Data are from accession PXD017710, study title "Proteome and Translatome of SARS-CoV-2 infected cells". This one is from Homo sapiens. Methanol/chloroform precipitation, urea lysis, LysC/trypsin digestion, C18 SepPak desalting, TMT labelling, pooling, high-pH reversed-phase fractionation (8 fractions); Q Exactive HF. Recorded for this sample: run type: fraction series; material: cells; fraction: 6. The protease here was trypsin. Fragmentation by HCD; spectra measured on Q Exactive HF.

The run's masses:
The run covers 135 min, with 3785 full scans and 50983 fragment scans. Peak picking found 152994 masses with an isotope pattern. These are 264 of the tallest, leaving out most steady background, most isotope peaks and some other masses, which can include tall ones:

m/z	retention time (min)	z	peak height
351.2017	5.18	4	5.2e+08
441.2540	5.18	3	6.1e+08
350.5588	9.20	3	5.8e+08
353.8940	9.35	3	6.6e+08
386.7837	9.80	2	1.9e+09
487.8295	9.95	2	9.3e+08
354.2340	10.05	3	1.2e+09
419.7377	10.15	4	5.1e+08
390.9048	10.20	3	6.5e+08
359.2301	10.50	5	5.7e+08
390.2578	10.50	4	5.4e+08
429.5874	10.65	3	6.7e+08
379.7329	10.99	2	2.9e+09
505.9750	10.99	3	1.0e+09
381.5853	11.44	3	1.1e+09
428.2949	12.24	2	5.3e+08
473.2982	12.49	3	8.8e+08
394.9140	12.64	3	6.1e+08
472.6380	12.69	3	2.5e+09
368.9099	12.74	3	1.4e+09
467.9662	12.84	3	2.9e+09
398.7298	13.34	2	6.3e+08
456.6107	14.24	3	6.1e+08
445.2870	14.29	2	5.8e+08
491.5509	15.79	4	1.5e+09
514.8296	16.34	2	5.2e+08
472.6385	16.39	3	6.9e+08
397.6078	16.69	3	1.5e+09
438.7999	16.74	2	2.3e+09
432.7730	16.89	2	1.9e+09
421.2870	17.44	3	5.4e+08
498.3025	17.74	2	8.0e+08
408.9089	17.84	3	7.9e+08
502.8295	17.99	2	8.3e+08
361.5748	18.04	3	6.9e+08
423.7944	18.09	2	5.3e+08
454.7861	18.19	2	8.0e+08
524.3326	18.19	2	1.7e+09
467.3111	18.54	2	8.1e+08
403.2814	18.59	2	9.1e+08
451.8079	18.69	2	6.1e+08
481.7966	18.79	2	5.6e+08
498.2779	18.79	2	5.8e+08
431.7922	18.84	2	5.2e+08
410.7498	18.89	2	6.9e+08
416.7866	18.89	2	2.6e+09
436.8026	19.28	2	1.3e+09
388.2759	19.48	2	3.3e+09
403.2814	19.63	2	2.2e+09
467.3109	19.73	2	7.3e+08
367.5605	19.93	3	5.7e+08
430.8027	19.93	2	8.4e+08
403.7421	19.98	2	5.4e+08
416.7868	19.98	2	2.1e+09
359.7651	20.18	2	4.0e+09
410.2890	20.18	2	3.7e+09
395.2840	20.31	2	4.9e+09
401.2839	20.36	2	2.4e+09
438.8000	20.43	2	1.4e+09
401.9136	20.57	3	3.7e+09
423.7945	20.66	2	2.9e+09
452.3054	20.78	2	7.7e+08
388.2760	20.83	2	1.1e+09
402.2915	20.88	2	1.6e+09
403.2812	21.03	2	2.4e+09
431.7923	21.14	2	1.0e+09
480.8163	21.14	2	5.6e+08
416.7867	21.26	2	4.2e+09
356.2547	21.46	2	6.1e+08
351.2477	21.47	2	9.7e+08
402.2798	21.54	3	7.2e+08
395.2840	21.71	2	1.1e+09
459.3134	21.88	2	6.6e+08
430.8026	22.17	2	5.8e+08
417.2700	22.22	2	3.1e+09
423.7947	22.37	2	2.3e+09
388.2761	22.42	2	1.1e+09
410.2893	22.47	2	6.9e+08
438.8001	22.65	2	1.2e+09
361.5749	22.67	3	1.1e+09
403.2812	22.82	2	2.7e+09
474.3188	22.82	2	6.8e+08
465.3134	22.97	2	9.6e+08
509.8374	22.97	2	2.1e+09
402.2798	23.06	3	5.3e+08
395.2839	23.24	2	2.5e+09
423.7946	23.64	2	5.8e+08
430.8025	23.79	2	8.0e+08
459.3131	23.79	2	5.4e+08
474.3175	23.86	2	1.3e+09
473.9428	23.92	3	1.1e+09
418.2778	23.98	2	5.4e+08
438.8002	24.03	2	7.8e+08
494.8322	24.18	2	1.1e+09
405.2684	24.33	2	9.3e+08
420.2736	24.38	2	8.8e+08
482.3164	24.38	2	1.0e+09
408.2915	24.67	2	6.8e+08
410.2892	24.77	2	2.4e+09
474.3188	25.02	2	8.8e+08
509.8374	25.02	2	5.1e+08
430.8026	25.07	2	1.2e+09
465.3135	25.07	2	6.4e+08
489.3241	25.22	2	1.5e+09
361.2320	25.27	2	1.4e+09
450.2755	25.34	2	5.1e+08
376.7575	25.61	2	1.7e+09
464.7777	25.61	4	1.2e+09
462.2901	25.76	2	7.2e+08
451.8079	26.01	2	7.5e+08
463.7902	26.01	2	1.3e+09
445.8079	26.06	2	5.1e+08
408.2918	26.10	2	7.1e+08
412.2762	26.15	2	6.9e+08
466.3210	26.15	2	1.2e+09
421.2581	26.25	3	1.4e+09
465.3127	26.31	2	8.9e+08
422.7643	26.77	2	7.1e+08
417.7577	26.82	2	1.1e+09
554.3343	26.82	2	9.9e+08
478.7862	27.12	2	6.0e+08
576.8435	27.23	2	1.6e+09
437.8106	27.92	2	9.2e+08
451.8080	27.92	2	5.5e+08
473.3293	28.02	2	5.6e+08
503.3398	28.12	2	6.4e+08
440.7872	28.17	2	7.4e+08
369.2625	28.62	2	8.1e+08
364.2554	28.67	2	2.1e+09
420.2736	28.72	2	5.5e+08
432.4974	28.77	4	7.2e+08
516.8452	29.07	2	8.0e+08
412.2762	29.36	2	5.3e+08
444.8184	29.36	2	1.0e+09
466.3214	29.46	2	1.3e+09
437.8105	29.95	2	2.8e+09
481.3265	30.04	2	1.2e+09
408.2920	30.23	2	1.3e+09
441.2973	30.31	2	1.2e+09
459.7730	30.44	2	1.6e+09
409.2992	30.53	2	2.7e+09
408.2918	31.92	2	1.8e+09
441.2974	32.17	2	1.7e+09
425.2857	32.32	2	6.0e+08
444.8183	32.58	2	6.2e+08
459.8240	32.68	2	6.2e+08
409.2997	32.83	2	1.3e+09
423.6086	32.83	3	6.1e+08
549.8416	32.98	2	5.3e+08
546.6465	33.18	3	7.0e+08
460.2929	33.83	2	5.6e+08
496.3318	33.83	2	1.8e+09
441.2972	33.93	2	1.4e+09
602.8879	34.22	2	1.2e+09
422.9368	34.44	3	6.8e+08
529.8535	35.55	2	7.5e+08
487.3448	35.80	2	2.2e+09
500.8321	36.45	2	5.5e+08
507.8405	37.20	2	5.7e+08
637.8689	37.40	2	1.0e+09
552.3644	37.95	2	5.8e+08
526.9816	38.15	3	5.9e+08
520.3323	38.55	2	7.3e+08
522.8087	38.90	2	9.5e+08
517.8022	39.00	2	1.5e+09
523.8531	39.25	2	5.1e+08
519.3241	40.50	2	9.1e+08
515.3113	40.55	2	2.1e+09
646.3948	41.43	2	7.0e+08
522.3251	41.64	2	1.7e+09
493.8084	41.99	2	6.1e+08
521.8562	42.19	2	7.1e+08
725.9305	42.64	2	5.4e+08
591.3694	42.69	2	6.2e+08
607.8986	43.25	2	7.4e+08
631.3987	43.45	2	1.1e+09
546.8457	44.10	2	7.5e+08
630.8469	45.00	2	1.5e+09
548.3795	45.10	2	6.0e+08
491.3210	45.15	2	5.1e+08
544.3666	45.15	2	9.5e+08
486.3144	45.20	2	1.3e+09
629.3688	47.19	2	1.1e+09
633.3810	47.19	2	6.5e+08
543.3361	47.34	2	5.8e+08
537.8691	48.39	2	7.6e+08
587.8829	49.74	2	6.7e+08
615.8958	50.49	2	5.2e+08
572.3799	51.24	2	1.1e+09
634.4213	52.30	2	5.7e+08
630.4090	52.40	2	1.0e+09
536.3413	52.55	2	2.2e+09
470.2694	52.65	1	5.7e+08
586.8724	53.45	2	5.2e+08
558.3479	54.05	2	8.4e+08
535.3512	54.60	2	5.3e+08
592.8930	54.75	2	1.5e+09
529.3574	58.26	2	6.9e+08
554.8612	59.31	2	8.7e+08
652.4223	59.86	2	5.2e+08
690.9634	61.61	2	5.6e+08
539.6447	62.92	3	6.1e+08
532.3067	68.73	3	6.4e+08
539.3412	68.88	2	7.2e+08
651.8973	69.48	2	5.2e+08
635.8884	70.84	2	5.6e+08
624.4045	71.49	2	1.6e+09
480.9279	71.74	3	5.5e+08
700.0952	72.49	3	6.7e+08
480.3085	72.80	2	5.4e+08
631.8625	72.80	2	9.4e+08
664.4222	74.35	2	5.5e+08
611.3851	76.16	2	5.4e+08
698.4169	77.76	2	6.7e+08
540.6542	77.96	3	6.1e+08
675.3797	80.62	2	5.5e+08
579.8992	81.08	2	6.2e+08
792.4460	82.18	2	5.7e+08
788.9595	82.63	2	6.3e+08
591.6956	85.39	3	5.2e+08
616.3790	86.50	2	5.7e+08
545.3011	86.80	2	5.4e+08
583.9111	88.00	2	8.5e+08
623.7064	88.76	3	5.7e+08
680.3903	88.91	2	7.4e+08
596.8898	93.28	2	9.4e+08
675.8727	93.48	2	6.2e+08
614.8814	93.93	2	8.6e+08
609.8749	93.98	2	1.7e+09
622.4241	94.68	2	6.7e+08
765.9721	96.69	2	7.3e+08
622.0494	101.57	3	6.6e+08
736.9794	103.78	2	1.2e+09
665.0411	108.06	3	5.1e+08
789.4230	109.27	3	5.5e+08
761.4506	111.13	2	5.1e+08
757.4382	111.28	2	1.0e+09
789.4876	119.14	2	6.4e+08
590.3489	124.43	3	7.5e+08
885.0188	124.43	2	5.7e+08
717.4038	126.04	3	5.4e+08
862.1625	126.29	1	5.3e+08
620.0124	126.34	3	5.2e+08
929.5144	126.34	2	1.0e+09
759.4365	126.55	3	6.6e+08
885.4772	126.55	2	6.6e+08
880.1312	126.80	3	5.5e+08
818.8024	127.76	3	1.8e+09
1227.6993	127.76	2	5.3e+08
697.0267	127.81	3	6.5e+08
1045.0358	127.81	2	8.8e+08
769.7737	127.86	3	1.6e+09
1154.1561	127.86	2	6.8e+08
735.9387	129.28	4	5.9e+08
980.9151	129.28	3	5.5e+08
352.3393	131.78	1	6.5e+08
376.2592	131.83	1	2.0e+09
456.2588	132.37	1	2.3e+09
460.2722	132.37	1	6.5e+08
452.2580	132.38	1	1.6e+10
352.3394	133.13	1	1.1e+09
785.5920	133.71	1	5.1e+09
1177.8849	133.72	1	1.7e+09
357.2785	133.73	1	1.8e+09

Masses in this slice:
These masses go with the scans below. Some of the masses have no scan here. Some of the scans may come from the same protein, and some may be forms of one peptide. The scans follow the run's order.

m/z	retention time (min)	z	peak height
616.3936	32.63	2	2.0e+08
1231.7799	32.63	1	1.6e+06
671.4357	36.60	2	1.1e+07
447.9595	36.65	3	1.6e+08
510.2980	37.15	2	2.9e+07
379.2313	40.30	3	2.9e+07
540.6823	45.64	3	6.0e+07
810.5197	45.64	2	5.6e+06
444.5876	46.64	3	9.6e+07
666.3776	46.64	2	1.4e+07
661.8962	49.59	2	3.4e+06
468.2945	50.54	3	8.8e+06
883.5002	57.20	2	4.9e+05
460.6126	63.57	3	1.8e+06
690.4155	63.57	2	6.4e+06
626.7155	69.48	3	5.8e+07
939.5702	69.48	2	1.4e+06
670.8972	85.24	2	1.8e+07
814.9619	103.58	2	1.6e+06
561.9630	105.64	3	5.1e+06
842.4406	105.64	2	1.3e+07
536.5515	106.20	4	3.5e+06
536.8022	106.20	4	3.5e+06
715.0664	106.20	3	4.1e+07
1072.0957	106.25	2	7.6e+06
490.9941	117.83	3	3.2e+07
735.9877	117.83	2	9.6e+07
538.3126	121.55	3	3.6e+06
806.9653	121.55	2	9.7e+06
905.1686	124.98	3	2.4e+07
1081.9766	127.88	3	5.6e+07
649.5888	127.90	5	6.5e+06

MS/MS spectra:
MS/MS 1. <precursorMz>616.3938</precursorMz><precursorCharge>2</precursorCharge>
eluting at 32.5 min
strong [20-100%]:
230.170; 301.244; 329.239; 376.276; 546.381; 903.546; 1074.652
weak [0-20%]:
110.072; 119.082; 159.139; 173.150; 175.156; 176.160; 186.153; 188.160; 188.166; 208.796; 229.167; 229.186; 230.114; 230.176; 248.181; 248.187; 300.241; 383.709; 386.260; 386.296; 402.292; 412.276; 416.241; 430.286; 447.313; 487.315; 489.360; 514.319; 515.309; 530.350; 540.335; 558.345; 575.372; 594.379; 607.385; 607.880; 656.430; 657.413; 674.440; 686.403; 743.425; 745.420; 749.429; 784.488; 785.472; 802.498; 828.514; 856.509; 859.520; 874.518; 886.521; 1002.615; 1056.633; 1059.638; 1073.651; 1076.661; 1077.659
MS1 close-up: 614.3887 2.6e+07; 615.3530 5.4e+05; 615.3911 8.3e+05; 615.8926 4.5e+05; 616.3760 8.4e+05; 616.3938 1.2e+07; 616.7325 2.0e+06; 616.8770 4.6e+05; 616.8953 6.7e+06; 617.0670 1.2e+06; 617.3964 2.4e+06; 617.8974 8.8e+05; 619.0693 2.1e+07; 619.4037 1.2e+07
Candidate: (+229.16)-VTQQGLK(+229.16) (99%)
From: Fatty acid synthase (FASN, P49327)
Interpreted peaks: 230.114 is internal TQ; 230.170 is tag ion; 301.244 is a1; 329.239 is b1; 376.276 is y1; 402.292 is a2; 412.276 is b2-18; 430.286 is b2; 489.360 is y2; 530.350 is a3; 540.335 is b3-18; 546.381 is y3; 558.345 is b3; 607.385 is precursor-18^2; 607.880 is precursor-17^2; 656.430 is y4-18; 657.413 is y4-17; 674.440 is y4; 686.403 is b4; 743.425 is b5; 785.472 is y5-17; 802.498 is y5; 828.514 is a6; 856.509 is b6; 886.521 is y6-17; 903.546 is y6

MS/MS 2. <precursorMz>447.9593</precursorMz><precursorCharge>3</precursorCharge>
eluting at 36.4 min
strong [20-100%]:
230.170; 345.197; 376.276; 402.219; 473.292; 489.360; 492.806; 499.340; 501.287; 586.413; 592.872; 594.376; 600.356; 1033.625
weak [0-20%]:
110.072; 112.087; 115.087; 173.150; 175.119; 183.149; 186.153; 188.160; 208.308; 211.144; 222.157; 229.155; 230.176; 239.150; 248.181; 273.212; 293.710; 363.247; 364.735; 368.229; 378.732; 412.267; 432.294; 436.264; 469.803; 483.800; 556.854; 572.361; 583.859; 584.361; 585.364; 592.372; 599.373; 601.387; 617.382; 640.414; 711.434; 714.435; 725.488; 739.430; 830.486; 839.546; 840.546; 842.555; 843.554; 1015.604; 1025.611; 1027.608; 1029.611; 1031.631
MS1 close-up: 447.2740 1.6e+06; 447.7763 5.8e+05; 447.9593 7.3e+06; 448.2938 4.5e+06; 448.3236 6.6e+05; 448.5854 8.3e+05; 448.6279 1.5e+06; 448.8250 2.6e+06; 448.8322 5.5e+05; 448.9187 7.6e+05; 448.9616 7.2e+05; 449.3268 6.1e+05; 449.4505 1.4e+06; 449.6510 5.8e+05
Candidate: (+229.16)-DGVVRPLK(+229.16) (99%)
From: Fatty acid synthase (FASN, P49327)
Interpreted peaks: 112.087 is immonium R-17; 183.149 is internal PL-28; 211.144 is internal PL; 230.170 is tag ion; 293.710 is y3^2; 345.197 is b1; 363.247 is y4-17^2; 376.276 is y1; 378.732 is b5^2; 402.219 is b2; 412.267 is internal GVVR; 473.292 is a3; 483.800 is b7^2; 489.360 is y2; 499.340 is y7^2; 501.287 is b3; 572.361 is a4; 586.413 is y3; 600.356 is b4; 725.488 is y4-17; 739.430 is b5-17

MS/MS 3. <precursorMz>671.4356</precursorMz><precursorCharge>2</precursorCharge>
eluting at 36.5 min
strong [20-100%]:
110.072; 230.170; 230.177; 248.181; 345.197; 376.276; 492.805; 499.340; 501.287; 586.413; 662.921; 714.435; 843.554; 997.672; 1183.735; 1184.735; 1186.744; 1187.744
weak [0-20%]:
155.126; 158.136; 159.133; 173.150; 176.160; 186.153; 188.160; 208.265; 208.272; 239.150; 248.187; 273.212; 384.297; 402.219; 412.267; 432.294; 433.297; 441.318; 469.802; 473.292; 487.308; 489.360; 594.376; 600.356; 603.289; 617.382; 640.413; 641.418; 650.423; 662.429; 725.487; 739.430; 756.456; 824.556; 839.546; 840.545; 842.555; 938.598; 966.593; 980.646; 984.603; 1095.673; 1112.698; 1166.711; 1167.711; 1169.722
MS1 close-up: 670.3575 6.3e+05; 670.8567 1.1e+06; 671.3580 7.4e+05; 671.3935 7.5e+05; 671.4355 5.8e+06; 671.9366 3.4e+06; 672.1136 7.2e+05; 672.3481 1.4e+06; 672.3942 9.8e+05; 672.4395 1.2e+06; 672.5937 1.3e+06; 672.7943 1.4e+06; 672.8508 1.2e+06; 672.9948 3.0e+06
Same neutral mass as scan 2, in a different charge state and at about the same time. The peaks in common include that scan's b1, b2, b3, b4, y1, y2, y3 and y7^2.
Candidate: (+229.16)-DGVVRPLK(+229.16) (99%)
From: Fatty acid synthase (FASN, P49327)
Interpreted peaks: 230.170 is tag ion; 345.197 is b1; 376.276 is y1; 402.219 is b2; 412.267 is internal GVVR; 473.292 is a3; 489.360 is y2; 499.340 is y7^2; 501.287 is b3; 586.413 is y3; 600.356 is b4; 662.429 is precursor-18^2; 662.921 is precursor-17^2; 725.487 is y4-17; 739.430 is b5-17; 756.456 is b5; 824.556 is y5-17; 938.598 is a7; 966.593 is b7; 980.646 is y7-17; 997.672 is y7

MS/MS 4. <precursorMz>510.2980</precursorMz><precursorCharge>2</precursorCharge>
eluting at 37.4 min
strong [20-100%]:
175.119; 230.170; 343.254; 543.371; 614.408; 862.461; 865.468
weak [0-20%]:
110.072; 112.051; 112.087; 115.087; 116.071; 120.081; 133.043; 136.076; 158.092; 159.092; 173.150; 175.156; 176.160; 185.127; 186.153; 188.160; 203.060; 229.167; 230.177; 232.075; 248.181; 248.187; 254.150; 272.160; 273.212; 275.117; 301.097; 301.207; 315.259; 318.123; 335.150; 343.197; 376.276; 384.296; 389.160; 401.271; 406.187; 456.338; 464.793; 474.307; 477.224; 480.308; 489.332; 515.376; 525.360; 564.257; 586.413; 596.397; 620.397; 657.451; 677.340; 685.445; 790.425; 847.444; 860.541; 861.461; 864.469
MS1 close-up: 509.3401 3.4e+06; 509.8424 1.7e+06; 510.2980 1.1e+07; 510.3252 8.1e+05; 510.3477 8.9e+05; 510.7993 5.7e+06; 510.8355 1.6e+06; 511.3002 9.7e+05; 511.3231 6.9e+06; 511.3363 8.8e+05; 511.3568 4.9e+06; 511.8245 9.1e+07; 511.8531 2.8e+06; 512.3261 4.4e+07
Candidate: (+229.16)-LLSAAC(+57.02)R (99%)
From: Fatty acid synthase (FASN, P49327) (or a close relative)
Interpreted peaks: 112.087 is immonium R-17; 133.043 is immonium C(cam); 158.092 is y1-17; 175.119 is y1; 230.170 is tag ion; 254.150 is internal LSA-18; 272.160 is internal LSA; 315.259 is a1; 318.123 is y2-17; 335.150 is y2; 343.197 is internal LSAA; 343.254 is b1; 389.160 is y3-17; 406.187 is y3; 456.338 is b2; 477.224 is y4; 515.376 is a3; 525.360 is b3-18; 543.371 is b3; 564.257 is y5; 586.413 is a4; 596.397 is b4-18; 614.408 is b4; 657.451 is a5; 677.340 is y6; 685.445 is b5

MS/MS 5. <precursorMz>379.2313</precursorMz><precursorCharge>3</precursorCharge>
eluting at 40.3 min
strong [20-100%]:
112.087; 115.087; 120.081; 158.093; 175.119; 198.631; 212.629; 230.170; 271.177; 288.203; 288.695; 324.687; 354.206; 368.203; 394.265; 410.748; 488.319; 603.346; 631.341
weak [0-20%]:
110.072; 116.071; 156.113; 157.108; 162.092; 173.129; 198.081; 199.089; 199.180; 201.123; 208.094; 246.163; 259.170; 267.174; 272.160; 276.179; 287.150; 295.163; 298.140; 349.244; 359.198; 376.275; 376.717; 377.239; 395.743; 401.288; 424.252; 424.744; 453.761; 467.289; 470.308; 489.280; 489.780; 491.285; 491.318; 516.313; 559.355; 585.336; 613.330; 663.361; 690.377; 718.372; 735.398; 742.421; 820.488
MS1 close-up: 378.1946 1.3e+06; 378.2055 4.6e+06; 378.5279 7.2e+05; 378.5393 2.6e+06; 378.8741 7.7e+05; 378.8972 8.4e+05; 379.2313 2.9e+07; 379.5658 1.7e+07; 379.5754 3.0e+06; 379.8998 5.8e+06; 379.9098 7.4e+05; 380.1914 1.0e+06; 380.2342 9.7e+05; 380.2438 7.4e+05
Candidate: (+229.16)-FRDSILR (99%)
From: Fatty acid synthase (FASN, P49327)
Interpreted peaks: 112.087 is immonium R-17; 120.081 is immonium F; 157.108 is y1-18; 158.093 is y1-17; 173.129 is internal SI-28; 175.119 is y1; 201.123 is internal SI; 230.170 is tag ion; 267.174 is b2^2; 271.177 is y2-17; 288.203 is y2; 324.687 is b3^2; 349.244 is a1; 359.198 is b4-18^2; 368.203 is b4^2; 377.239 is b1; 401.288 is y3; 424.744 is b5^2; 470.308 is y4-18; 488.319 is y4; 516.313 is b2-17; 585.336 is y5-18; 603.346 is y5; 631.341 is b3-17; 718.372 is b4-17; 735.398 is b4; 742.421 is y6-17

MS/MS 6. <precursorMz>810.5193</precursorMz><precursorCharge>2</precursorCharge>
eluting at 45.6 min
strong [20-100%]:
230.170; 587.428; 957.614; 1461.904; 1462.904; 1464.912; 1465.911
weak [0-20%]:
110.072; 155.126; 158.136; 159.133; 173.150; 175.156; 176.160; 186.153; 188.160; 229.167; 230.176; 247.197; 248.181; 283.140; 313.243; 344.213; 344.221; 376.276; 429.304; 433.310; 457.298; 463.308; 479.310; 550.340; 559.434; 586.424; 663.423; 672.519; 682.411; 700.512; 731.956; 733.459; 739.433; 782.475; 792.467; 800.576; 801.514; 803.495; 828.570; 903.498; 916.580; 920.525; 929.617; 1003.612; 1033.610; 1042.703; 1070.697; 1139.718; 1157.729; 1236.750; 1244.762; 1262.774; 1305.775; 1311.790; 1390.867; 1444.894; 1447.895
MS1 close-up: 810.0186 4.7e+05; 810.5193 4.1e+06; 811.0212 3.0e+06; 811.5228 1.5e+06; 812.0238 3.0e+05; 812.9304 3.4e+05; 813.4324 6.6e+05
Candidate: (+229.16)-K(+229.16)LQELSSK(+229.16) (99%)
From: Fatty acid synthase (FASN, P49327)
Interpreted peaks: 230.170 is tag ion; 376.276 is y1; 463.308 is y2; 479.310 is b4^2; 550.340 is y3; 559.434 is a1; 587.428 is b1; 663.423 is y4; 672.519 is a2; 700.512 is b2; 792.467 is y5; 800.576 is a3; 801.514 is precursor-18^2; 828.570 is b3; 903.498 is y6-17; 920.525 is y6; 929.617 is a4; 957.614 is b4; 1033.610 is y7; 1042.703 is a5; 1070.697 is b5; 1139.718 is b6-18; 1157.729 is b6; 1244.762 is b7

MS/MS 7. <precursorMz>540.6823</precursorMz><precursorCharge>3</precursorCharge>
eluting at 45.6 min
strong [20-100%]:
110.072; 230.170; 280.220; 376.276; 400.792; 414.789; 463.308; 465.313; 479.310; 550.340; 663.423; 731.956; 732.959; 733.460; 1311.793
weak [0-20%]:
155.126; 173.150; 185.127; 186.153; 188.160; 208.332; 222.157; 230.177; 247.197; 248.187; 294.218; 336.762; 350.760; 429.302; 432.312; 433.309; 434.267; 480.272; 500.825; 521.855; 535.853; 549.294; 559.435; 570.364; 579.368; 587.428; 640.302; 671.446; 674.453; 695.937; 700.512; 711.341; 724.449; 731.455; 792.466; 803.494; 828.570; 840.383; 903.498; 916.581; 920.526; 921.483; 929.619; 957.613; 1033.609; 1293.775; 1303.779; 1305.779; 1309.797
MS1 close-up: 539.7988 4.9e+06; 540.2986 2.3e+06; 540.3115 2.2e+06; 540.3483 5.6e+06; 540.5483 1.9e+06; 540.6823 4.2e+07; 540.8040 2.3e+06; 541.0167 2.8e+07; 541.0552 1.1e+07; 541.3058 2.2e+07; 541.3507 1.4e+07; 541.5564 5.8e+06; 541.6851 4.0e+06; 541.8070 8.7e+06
The same neutral mass as scan 6, at another charge and at about the same time. Shared peaks include scan 6's b4^2, y1, y2, y3, y4, y5, y6 and y7.
Candidate: (+229.16)-K(+229.16)LQELSSK(+229.16) (99%)
From: Fatty acid synthase (FASN, P49327)
Interpreted peaks: 230.170 is tag ion; 294.218 is b1^2; 350.760 is b2^2; 376.276 is y1; 414.789 is b3^2; 463.308 is y2; 479.310 is b4^2; 535.853 is b5^2; 550.340 is y3; 559.435 is a1; 570.364 is b6-18^2; 579.368 is b6^2; 587.428 is b1; 663.423 is y4; 700.512 is b2; 792.466 is y5; 828.570 is b3; 903.498 is y6-17; 920.526 is y6; 929.619 is a4; 957.613 is b4; 1033.609 is y7

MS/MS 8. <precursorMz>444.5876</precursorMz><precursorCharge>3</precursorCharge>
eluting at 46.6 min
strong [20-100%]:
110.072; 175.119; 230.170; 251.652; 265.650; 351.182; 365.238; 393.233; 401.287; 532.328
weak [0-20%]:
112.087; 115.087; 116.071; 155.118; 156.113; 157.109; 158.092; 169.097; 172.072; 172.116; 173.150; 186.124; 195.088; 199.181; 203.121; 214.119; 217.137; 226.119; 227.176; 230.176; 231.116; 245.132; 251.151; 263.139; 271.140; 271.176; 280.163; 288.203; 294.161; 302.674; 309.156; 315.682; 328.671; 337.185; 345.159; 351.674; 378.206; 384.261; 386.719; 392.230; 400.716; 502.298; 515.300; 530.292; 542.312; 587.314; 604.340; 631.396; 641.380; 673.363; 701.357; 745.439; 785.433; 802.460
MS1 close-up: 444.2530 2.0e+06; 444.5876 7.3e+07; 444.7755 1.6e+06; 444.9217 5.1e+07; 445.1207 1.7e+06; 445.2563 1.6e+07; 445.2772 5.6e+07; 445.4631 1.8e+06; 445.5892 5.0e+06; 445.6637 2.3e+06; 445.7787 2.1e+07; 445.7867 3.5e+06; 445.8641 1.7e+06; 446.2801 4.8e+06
Candidate: (+229.16)-YHGNVMLLR (99%)
From: Fatty acid synthase (FASN, P49327)
Interpreted peaks: 110.072 is immonium H; 112.087 is immonium R-17; 157.109 is y1-18; 158.092 is y1-17; 172.072 is internal GN; 175.119 is y1; 186.124 is internal NV-28; 195.088 is internal HG; 199.181 is internal LL-28; 203.121 is internal VM-28; 214.119 is internal NV; 217.137 is internal ML-28; 227.176 is internal LL; 230.170 is tag ion; 231.116 is internal VM; 245.132 is internal ML; 265.650 is b2^2; 271.140 is internal GNV; 271.176 is y2-17; 288.203 is y2; 294.161 is b3^2; 345.159 is internal NVM; 351.182 is b4^2; 365.238 is a1; 384.261 is y3-17; 393.233 is b1; 400.716 is b5^2; 401.287 is y3; 502.298 is a2; 515.300 is y4-17; 530.292 is b2; 532.328 is y4; 587.314 is b3; 631.396 is y5; 673.363 is a4; 701.357 is b4; 745.439 is y6; 785.433 is y7-17; 802.460 is y7

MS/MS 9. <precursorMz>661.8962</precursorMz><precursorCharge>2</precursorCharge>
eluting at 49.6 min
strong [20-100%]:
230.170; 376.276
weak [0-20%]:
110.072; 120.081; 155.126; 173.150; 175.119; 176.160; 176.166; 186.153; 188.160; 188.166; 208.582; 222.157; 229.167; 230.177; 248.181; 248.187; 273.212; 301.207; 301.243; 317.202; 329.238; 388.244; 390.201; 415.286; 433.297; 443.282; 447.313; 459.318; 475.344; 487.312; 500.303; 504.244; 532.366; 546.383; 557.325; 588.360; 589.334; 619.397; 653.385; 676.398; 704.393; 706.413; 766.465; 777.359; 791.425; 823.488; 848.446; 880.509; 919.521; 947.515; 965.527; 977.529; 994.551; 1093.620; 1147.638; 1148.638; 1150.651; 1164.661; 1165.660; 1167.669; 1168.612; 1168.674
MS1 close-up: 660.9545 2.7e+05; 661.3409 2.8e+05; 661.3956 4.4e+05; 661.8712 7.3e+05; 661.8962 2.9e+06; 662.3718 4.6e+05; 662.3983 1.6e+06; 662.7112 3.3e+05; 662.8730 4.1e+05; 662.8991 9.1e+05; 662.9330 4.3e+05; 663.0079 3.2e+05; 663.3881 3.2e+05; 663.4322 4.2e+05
Candidate: (+229.16)-VNGGFSGVK(+229.16) (99%)
From: Mannosyl-oligosaccharide 1,2-alpha-mannosidase IB (MAN1A2, O60476)
Interpreted peaks: 120.081 is immonium F; 230.170 is tag ion; 301.243 is a1; 329.238 is b1; 376.276 is y1; 415.286 is a2; 443.282 is b2; 475.344 is y2; 500.303 is b3; 532.366 is y3; 557.325 is b4; 619.397 is y4; 653.385 is precursor-17^2; 676.398 is a5; 704.393 is b5; 766.465 is y5; 791.425 is b6; 823.488 is y6; 848.446 is b7; 880.509 is y7; 919.521 is a8; 947.515 is b8; 977.529 is y8-17; 994.551 is y8

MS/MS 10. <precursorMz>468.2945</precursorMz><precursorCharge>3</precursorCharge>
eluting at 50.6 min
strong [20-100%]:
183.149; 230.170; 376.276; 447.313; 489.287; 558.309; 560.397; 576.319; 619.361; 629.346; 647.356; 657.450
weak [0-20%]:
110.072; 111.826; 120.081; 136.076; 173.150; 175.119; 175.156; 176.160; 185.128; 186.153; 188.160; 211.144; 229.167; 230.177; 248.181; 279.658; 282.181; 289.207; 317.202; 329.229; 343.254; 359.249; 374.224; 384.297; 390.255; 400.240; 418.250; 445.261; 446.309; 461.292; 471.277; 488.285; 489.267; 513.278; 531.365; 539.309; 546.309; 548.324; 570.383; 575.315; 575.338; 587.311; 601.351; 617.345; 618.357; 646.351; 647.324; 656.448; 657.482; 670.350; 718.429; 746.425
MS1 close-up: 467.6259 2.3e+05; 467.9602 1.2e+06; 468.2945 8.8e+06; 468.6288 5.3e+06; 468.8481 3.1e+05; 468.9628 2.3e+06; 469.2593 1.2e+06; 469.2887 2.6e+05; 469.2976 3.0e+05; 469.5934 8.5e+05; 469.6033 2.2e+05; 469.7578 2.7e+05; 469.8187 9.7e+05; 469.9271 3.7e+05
Candidate: unidentified

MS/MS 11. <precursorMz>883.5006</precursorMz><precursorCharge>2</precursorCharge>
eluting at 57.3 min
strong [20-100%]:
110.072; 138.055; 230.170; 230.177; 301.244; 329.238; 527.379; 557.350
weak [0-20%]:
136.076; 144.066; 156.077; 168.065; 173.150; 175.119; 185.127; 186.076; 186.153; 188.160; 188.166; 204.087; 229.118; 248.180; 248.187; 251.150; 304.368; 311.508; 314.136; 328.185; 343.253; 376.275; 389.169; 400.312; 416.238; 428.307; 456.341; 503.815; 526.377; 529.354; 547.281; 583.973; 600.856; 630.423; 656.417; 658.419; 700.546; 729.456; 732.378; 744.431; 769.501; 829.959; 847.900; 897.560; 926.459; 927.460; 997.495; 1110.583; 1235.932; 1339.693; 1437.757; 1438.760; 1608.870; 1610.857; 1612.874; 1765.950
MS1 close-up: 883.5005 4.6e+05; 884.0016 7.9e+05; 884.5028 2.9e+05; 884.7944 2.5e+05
Candidate: (+229.16)-VVEVLAGHGHLYSR (99%)
From: Fatty acid synthase (FASN, P49327)
Interpreted peaks: 110.072 is immonium H; 136.076 is immonium Y; 175.119 is y1; 230.170 is tag ion; 301.244 is a1; 328.185 is internal VEV; 329.238 is b1; 389.169 is internal GHGH; 400.312 is a2; 428.307 is b2; 529.354 is a3; 547.281 is y10-17^2; 557.350 is b3; 656.417 is b4; 732.378 is y6; 769.501 is b5; 897.560 is b7; 926.459 is y8; 927.460 is y8 M+1; 997.495 is y9; 1110.583 is y10; 1437.757 is y13

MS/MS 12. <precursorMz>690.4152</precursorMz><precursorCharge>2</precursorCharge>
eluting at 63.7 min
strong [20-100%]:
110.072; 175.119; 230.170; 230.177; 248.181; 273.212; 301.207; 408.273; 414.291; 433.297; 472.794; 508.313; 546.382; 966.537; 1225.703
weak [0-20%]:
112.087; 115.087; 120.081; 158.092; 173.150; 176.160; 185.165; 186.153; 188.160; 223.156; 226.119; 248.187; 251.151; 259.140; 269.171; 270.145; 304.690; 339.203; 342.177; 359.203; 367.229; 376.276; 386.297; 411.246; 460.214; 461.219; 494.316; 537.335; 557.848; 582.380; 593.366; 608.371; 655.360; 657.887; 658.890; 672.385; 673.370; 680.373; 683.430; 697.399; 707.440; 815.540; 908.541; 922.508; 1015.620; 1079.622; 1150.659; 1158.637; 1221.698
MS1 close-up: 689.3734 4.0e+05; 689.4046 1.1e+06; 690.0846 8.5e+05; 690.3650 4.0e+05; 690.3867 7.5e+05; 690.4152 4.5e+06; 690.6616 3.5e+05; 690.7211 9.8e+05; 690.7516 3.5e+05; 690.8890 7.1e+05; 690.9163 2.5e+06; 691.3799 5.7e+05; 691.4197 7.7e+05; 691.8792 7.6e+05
Candidate: (+229.16)-ALPATPQLPSR (99%)
From: WAS/WASL-interacting protein family member 1 (WIPF1, O43516)
Interpreted peaks: 112.087 is immonium R-17; 158.092 is y1-17; 175.119 is y1; 230.170 is tag ion; 270.145 is internal PAT; 273.212 is a1; 301.207 is b1; 339.203 is internal PQL; 342.177 is y3-17; 359.203 is y3; 386.297 is a2; 414.291 is b2; 582.380 is b4; 680.373 is y6-17; 683.430 is b5; 697.399 is y6; 908.541 is b7; 966.537 is y9; 1079.622 is y10

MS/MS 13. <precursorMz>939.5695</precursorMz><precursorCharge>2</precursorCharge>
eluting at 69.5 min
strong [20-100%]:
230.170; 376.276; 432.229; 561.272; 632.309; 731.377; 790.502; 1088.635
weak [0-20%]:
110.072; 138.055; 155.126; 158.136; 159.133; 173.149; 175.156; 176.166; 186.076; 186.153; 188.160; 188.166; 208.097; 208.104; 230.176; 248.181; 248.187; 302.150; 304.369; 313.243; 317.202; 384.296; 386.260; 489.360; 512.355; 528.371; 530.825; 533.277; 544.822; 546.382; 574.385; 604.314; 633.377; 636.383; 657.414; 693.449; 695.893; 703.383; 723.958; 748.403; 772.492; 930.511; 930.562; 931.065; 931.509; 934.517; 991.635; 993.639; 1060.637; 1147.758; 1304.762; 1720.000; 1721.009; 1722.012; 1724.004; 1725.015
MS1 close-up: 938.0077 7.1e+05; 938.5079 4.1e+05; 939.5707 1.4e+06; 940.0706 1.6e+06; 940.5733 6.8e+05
Candidate: (+229.16)-SDEAVK(+229.16)PFGLK(+229.16) (99%)
From: Fatty acid synthase (FASN, P49327)
Interpreted peaks: 230.170 is tag ion; 302.150 is internal PFG; 317.202 is b1; 376.276 is y1; 432.229 is b2; 489.360 is y2; 528.371 is y3-18; 533.277 is a3; 544.822 is b6^2; 546.382 is y3; 561.272 is b3; 574.385 is y6^2; 604.314 is a4; 632.309 is b4; 657.414 is internal EAVK(+229.16); 693.449 is y4; 703.383 is a5; 723.958 is y9^2; 731.377 is b5; 790.502 is y5; 930.562 is precursor-18^2; 931.065 is precursor-18^2 M+1; 1060.637 is a6; 1088.635 is b6; 1147.758 is y6

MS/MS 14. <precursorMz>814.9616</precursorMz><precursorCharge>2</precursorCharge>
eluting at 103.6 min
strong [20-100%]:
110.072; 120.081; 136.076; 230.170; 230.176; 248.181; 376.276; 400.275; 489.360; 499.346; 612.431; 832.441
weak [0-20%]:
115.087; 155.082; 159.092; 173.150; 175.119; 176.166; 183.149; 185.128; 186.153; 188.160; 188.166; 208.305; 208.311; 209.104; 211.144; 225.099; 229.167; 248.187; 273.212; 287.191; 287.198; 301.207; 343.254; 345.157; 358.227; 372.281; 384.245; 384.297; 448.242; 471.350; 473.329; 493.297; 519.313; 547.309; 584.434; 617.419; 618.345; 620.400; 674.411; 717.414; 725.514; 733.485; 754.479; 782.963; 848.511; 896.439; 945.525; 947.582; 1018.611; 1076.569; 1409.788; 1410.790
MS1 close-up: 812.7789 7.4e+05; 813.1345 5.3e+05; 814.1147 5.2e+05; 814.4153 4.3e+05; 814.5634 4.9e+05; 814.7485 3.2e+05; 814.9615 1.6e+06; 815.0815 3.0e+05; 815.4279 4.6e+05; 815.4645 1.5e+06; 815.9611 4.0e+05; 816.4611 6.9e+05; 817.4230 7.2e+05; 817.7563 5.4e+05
Candidate: (+229.16)-AM(+15.99)YAVDLMLK(+229.16) (99%)
From: Tubulin--tyrosine ligase-like protein 12 (TTLL12, Q14166)
Interpreted peaks: 136.076 is immonium Y; 230.170 is tag ion; 273.212 is a1; 301.207 is b1; 376.276 is y1; 384.245 is b2-64; 448.242 is b2; 471.350 is y2-18; 489.360 is y2; 547.309 is b3-64; 618.345 is b4-64; 620.400 is y3; 717.414 is b5-64; 733.485 is y4; 782.963 is precursor-64^2; 832.441 is b6-64; 848.511 is y5; 896.439 is b6; 945.525 is b7-64; 947.582 is y6; 1018.611 is y7; 1076.569 is b8-64

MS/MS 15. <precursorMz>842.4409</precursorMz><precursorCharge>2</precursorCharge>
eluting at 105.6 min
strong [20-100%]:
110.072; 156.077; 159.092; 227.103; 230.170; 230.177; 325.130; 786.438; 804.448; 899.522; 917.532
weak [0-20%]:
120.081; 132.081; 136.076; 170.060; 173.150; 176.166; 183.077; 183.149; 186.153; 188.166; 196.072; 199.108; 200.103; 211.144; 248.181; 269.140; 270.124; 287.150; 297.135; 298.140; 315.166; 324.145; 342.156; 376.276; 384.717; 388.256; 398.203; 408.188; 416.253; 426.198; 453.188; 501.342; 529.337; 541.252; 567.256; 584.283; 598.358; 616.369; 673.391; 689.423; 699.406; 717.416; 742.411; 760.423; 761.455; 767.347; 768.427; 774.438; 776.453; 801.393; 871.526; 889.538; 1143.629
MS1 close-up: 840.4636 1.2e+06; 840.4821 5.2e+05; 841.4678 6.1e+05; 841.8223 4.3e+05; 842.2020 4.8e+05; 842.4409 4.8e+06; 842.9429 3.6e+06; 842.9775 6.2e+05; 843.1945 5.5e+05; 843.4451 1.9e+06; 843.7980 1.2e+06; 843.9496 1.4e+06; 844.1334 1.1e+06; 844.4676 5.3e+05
Candidate: (+229.16)-WLSTSIPEAQWH (99%)
From: Fatty acid synthase (FASN, P49327)
Interpreted peaks: 110.072 is immonium H; 156.077 is y1; 159.092 is immonium W; 183.149 is internal IP-28; 199.108 is internal PE-28; 200.103 is internal AQ; 211.144 is internal IP; 227.103 is internal PE; 230.170 is tag ion; 298.140 is internal PEA; 324.145 is y2-18; 342.156 is y2; 388.256 is a1; 416.253 is b1; 426.198 is internal PEAQ; 453.188 is y3-17; 501.342 is a2; 529.337 is b2; 541.252 is y4; 598.358 is b3-18; 616.369 is b3; 689.423 is a4; 699.406 is b4-18; 717.416 is b4; 767.347 is y6; 776.453 is a5; 786.438 is b5-18; 804.448 is b5; 889.538 is a6; 899.522 is b6-18; 917.532 is b6; 1143.629 is b8

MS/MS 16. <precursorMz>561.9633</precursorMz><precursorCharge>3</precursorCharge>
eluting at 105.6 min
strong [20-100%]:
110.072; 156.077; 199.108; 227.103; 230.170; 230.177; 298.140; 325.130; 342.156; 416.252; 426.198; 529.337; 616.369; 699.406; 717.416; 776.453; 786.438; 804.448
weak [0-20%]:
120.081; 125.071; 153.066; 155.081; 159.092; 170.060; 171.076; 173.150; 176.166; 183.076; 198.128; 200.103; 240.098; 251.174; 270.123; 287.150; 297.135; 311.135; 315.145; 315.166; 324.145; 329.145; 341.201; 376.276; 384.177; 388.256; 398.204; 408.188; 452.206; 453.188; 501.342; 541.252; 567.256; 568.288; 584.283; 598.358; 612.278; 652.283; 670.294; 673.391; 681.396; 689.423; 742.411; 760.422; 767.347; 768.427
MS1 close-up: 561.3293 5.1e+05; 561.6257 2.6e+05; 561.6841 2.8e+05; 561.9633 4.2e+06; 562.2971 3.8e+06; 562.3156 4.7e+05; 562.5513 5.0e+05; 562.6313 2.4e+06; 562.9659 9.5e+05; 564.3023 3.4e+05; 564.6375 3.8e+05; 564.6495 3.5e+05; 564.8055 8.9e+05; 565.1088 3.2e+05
Same neutral mass as scan 15, at another charge and at about the same time. Shared peaks include scan 15's b2, b3, b4, b5, y1, y2, y4 and y6.
Candidate: (+229.16)-WLSTSIPEAQWH (99%)
From: Fatty acid synthase (FASN, P49327)
Interpreted peaks: 110.072 is immonium H; 156.077 is y1; 159.092 is immonium W; 199.108 is internal PE-28; 200.103 is internal AQ; 227.103 is internal PE; 230.170 is tag ion; 287.150 is internal QW-28; 298.140 is internal PEA; 311.135 is internal EAQ-18; 315.145 is internal QW; 324.145 is y2-18; 329.145 is internal EAQ; 342.156 is y2; 384.177 is y6^2; 388.256 is a1; 416.252 is b1; 426.198 is internal PEAQ; 452.206 is y3-18; 453.188 is y3-17; 501.342 is a2; 529.337 is b2; 541.252 is y4; 598.358 is b3-18; 612.278 is internal PEAQW; 616.369 is b3; 652.283 is y5-18; 670.294 is y5; 689.423 is a4; 699.406 is b4-18; 717.416 is b4; 767.347 is y6; 776.453 is a5; 786.438 is b5-18; 804.448 is b5

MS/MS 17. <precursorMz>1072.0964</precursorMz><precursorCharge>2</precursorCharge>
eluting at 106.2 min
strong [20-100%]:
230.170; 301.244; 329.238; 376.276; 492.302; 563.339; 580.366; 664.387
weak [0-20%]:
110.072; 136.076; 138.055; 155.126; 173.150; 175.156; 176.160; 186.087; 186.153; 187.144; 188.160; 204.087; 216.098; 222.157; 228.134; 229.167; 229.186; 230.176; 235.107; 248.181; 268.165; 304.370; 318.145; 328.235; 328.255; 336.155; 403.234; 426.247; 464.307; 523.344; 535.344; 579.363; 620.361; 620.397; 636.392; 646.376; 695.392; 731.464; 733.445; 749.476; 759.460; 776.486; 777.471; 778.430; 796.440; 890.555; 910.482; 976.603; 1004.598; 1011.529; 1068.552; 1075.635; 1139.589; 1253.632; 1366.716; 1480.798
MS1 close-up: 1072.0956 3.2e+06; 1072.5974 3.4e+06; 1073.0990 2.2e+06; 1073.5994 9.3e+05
Candidate: (+229.16)-VYATILNAGTNTDGFK(+229.16) (99%)
From: Fatty acid synthase (FASN, P49327)
Interpreted peaks: 136.076 is immonium Y; 186.087 is internal NA; 216.098 is internal TN; 228.134 is internal LN; 230.170 is tag ion; 235.107 is internal YA; 301.244 is a1; 318.145 is internal YAT-18; 329.238 is b1; 336.155 is internal YAT; 376.276 is y1; 464.307 is a2; 492.302 is b2; 523.344 is y2; 535.344 is a3; 563.339 is b3; 580.366 is y3; 636.392 is a4; 646.376 is b4-18; 664.387 is b4; 695.392 is y4; 749.476 is a5; 759.460 is b5-18; 777.471 is b5; 778.430 is y5-18; 796.440 is y5; 890.555 is b6; 910.482 is y6; 976.603 is a7; 1004.598 is b7; 1011.529 is y7; 1068.552 is y8; 1075.635 is b8; 1139.589 is y9; 1253.632 is y10; 1366.716 is y11

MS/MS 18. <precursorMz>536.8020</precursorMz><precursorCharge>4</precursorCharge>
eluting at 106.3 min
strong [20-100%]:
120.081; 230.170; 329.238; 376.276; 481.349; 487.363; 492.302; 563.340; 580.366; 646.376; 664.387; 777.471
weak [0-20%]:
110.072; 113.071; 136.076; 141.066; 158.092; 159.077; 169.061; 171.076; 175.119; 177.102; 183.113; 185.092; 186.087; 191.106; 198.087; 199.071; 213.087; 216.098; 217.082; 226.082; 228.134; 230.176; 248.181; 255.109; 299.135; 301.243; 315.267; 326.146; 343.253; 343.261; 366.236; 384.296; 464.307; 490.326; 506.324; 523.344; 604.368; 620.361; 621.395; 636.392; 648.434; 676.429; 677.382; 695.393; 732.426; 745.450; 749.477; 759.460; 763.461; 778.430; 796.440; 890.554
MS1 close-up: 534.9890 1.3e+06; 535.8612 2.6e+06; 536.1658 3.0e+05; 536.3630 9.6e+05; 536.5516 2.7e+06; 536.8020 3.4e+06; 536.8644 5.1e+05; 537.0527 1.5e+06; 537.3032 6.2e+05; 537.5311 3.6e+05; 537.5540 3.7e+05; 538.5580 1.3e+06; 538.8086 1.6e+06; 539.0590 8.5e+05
Candidate: (+229.16)-VYATILNAGTNTDGFK(+229.16) picked at isotope +1 (99%)
From: Fatty acid synthase (FASN, P49327)
Interpreted peaks: 120.081 is immonium F; 136.076 is immonium Y; 141.066 is internal GT-18; 158.092 is internal NA-28; 159.077 is internal GT; 186.087 is internal NA; 198.087 is internal TN-18; 199.071 is internal TD-18; 216.098 is internal TN; 217.082 is internal TD; 228.134 is internal LN; 230.170 is tag ion; 301.243 is a1; 329.238 is b1; 376.276 is y1; 464.307 is a2; 492.302 is b2; 523.344 is y2; 563.340 is b3; 580.366 is y3; 636.392 is a4; 646.376 is b4-18; 664.387 is b4; 677.382 is y4-18; 695.393 is y4; 749.477 is a5; 759.460 is b5-18; 777.471 is b5; 778.430 is y5-18; 796.440 is y5; 890.554 is b6

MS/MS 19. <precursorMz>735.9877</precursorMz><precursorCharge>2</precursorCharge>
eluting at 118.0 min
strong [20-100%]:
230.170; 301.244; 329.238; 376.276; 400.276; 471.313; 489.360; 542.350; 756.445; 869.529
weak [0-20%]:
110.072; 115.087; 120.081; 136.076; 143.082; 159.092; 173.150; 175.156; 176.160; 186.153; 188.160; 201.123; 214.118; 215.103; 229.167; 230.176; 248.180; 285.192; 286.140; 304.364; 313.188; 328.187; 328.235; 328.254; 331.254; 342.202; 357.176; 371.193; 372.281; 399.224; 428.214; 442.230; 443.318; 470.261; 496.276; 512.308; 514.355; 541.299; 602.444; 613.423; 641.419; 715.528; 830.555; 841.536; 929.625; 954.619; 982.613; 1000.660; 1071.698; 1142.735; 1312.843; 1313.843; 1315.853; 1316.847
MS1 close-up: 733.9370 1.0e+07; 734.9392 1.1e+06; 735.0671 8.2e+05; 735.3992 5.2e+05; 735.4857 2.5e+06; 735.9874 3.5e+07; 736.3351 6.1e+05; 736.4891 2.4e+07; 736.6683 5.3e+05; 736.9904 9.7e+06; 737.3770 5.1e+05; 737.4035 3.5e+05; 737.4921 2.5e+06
Candidate: (+229.16)-VAAAVDLIIK(+229.16) (99%)
From: Fatty acid synthase (FASN, P49327)
Interpreted peaks: 115.087 is internal AA-28; 143.082 is internal AA; 214.118 is internal AAA; 215.103 is internal VD; 230.170 is tag ion; 286.140 is internal AVD; 301.244 is a1; 313.188 is internal AAAV; 328.187 is internal VDL; 329.238 is b1; 342.202 is internal DLI; 357.176 is internal AAVD; 372.281 is a2; 376.276 is y1; 399.224 is internal AVDL; 400.276 is b2; 443.318 is a3; 471.313 is b3; 489.360 is y2; 514.355 is a4; 542.350 is b4; 602.444 is y3; 613.423 is a5; 641.419 is b5; 715.528 is y4; 756.445 is b6; 830.555 is y5; 841.536 is a7; 869.529 is b7; 929.625 is y6; 954.619 is a8; 982.613 is b8; 1000.660 is y7; 1071.698 is y8; 1142.735 is y9

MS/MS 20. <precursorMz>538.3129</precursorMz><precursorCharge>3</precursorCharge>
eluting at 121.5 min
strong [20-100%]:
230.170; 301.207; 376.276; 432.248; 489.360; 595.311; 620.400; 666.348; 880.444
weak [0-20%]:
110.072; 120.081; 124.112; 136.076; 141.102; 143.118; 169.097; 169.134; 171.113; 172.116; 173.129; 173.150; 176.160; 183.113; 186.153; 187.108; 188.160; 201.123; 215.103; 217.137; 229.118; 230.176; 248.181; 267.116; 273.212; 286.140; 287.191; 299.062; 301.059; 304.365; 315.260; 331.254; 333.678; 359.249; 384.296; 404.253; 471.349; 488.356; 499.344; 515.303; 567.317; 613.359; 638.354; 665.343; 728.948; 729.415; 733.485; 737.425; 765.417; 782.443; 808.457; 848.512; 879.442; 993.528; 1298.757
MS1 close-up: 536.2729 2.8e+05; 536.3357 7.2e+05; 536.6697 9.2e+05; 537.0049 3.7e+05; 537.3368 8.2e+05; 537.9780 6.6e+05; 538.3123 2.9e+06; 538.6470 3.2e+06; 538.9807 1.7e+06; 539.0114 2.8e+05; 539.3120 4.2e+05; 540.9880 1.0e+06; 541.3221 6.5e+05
Compared with scan 14, this peptide measures about 15.99 Da lighter. The peaks in common include that scan's b1, y1, y2, y3, y4 and y5. Moved by the same mass: scan 14's b2 to 432.248, b6 to 880.444.
Candidate: (+229.16)-AMYAVDLMLK(+229.16) (99%)
From: Tubulin--tyrosine ligase-like protein 12 (TTLL12, Q14166)
Interpreted peaks: 136.076 is immonium Y; 143.118 is internal AV-28; 171.113 is internal AV; 187.108 is internal VD-28; 201.123 is internal DL-28; 215.103 is internal VD; 229.118 is internal DL; 230.170 is tag ion; 273.212 is a1; 286.140 is internal AVD; 301.207 is b1; 359.249 is y1-17; 376.276 is y1; 404.253 is a2; 432.248 is b2; 471.349 is y2-18; 489.360 is y2; 567.317 is a3; 595.311 is b3; 620.400 is y3; 638.354 is a4; 666.348 is b4; 733.485 is y4; 737.425 is a5; 765.417 is b5; 848.512 is y5; 880.444 is b6; 993.528 is b7

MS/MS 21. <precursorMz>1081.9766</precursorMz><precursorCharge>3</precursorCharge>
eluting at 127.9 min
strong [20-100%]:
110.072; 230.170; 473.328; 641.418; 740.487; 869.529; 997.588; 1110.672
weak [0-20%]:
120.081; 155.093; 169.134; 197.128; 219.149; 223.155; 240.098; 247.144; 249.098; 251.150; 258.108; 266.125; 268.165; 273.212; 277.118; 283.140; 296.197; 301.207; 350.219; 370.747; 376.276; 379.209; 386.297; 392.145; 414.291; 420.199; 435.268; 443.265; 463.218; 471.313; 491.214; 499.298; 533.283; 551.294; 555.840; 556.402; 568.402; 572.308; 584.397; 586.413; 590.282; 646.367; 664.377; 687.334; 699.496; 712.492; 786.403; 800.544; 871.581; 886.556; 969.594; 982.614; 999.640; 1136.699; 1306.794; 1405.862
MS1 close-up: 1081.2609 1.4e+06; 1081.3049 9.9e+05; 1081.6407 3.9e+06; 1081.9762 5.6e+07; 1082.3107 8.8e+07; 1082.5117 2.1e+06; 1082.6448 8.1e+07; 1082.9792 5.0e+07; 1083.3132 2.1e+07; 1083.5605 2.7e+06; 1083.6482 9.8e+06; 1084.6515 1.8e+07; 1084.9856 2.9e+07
Candidate: (+229.16)-ALGLGVEQLPVVFEDVVLHQATILPK(+229.16) (99%)
From: Fatty acid synthase (FASN, P49327)
Interpreted peaks: 110.072 is immonium H; 120.081 is immonium F; 169.134 is internal PV-28; 197.128 is internal PV; 219.149 is internal VF-28; 223.155 is internal LH-28; 230.170 is tag ion; 240.098 is internal EQ-18; 247.144 is internal VF; 251.150 is internal LH; 258.108 is internal EQ; 266.125 is internal HQ; 273.212 is a1; 277.118 is internal FE; 296.197 is internal PVV; 301.207 is b1; 350.219 is internal VLH; 376.276 is y1; 379.209 is internal LHQ; 386.297 is a2; 392.145 is internal FED; 414.291 is b2; 443.265 is internal PVVF; 471.313 is b3; 473.328 is y2; 491.214 is internal VFED; 556.402 is a4; 568.402 is y3-18; 572.308 is internal PVVFE; 584.397 is b4; 586.413 is y3; 641.418 is b5; 687.334 is internal PVVFED; 699.496 is y4; 712.492 is a6; 740.487 is b6; 800.544 is y5; 869.529 is b7; 871.581 is y6; 969.594 is a8; 982.614 is y7-17; 997.588 is b8; 999.640 is y7; 1110.672 is b9; 1136.699 is y8; 1306.794 is b11; 1405.862 is b12

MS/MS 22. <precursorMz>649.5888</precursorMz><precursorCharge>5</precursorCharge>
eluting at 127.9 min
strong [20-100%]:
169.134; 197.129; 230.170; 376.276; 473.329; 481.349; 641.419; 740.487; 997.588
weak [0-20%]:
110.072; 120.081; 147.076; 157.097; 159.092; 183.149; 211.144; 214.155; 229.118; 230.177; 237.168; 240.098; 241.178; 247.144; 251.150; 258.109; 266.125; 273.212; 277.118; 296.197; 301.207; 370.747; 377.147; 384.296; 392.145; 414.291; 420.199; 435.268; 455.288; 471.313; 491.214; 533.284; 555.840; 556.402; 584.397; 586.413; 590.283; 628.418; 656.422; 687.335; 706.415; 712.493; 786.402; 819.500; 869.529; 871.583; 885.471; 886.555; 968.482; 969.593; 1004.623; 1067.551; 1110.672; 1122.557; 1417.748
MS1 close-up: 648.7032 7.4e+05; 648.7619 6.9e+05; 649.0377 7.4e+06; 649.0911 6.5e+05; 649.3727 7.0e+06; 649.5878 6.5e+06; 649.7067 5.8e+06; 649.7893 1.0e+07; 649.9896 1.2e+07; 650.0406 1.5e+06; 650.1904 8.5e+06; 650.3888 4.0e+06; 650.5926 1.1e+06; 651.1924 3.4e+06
The same neutral mass as scan 21, in a different charge state and at about the same time. The peaks in common include that scan's b6, b7, b8, b9, y1, y2, y3 and y6.
Candidate: (+229.16)-ALGLGVEQLPVVFEDVVLHQATILPK(+229.16) (99%)
From: Fatty acid synthase (FASN, P49327)
Interpreted peaks: 110.072 is immonium H; 120.081 is immonium F; 157.097 is internal GV; 169.134 is internal PV-28; 183.149 is internal LP-28; 197.129 is internal PV; 211.144 is internal LP; 229.118 is internal VE; 230.170 is tag ion; 237.168 is y2^2; 240.098 is internal EQ-18; 247.144 is internal VF; 251.150 is internal LH; 258.109 is internal EQ; 266.125 is internal HQ; 273.212 is a1; 277.118 is internal FE; 296.197 is internal PVV; 301.207 is b1; 376.276 is y1; 392.145 is internal FED; 414.291 is b2; 471.313 is b3; 473.329 is y2; 491.214 is internal VFED; 556.402 is a4; 584.397 is b4; 586.413 is y3; 641.419 is b5; 687.335 is internal PVVFED; 712.493 is a6; 740.487 is b6; 869.529 is b7; 871.583 is y6; 969.593 is a8; 997.588 is b8; 1110.672 is b9

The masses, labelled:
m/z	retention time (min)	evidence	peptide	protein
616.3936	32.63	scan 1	(+229.16)-VTQQGLK(+229.16)	FASN
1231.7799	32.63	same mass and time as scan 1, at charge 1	(+229.16)-VTQQGLK(+229.16)	FASN
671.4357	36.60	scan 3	(+229.16)-DGVVRPLK(+229.16)	FASN
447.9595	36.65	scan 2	(+229.16)-DGVVRPLK(+229.16)	FASN
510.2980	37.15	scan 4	(+229.16)-LLSAAC(+57.02)R	FASN (or a close relative)
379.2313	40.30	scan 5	(+229.16)-FRDSILR	FASN
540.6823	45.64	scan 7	(+229.16)-K(+229.16)LQELSSK(+229.16)	FASN
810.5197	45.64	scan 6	(+229.16)-K(+229.16)LQELSSK(+229.16)	FASN
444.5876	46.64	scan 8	(+229.16)-YHGNVMLLR	FASN
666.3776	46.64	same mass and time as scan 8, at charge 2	(+229.16)-YHGNVMLLR	FASN
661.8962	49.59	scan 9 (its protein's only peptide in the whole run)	(+229.16)-VNGGFSGVK(+229.16)	MAN1A2 (rests on one peptide)
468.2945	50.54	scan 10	unknown	-
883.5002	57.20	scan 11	(+229.16)-VVEVLAGHGHLYSR	FASN
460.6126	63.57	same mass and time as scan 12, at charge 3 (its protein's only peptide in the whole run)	(+229.16)-ALPATPQLPSR	WIPF1 (rests on one peptide)
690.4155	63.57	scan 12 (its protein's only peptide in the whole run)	(+229.16)-ALPATPQLPSR	WIPF1 (rests on one peptide)
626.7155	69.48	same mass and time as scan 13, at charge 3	(+229.16)-SDEAVK(+229.16)PFGLK(+229.16)	FASN
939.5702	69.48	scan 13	(+229.16)-SDEAVK(+229.16)PFGLK(+229.16)	FASN
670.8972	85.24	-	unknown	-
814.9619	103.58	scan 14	(+229.16)-AM(+15.99)YAVDLMLK(+229.16)	TTLL12
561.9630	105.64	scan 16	(+229.16)-WLSTSIPEAQWH	FASN
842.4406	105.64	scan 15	(+229.16)-WLSTSIPEAQWH	FASN
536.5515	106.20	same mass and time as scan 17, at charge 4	(+229.16)-VYATILNAGTNTDGFK(+229.16)	FASN
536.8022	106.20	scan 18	(+229.16)-VYATILNAGTNTDGFK(+229.16) picked at isotope +1	FASN
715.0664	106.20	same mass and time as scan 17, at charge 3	(+229.16)-VYATILNAGTNTDGFK(+229.16)	FASN
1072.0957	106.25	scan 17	(+229.16)-VYATILNAGTNTDGFK(+229.16)	FASN
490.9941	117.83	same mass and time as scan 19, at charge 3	(+229.16)-VAAAVDLIIK(+229.16)	FASN
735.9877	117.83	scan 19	(+229.16)-VAAAVDLIIK(+229.16)	FASN
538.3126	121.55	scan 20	(+229.16)-AMYAVDLMLK(+229.16)	TTLL12
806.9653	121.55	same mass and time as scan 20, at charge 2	(+229.16)-AMYAVDLMLK(+229.16)	TTLL12
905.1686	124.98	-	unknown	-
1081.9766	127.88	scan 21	(+229.16)-ALGLGVEQLPVVFEDVVLHQATILPK(+229.16)	FASN
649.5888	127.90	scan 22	(+229.16)-ALGLGVEQLPVVFEDVVLHQATILPK(+229.16)	FASN

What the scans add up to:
- Scans 1, 2, 3, 4, 5, 6, 7, 8, 11, 13, 15, 16, 17, 18, 19, 21 and 22: 12 peptides of Fatty acid synthase (FASN, P49327). These scans cover residues 242-257, 516-533, 712-723, 902-927, 1152-1158, 1181-1187, 1242-1255, 1820-1827, 2186-2193, 2397-2406 and 2439-2447 of its 2511 residues. 1 of the peptides could also come from a close relative.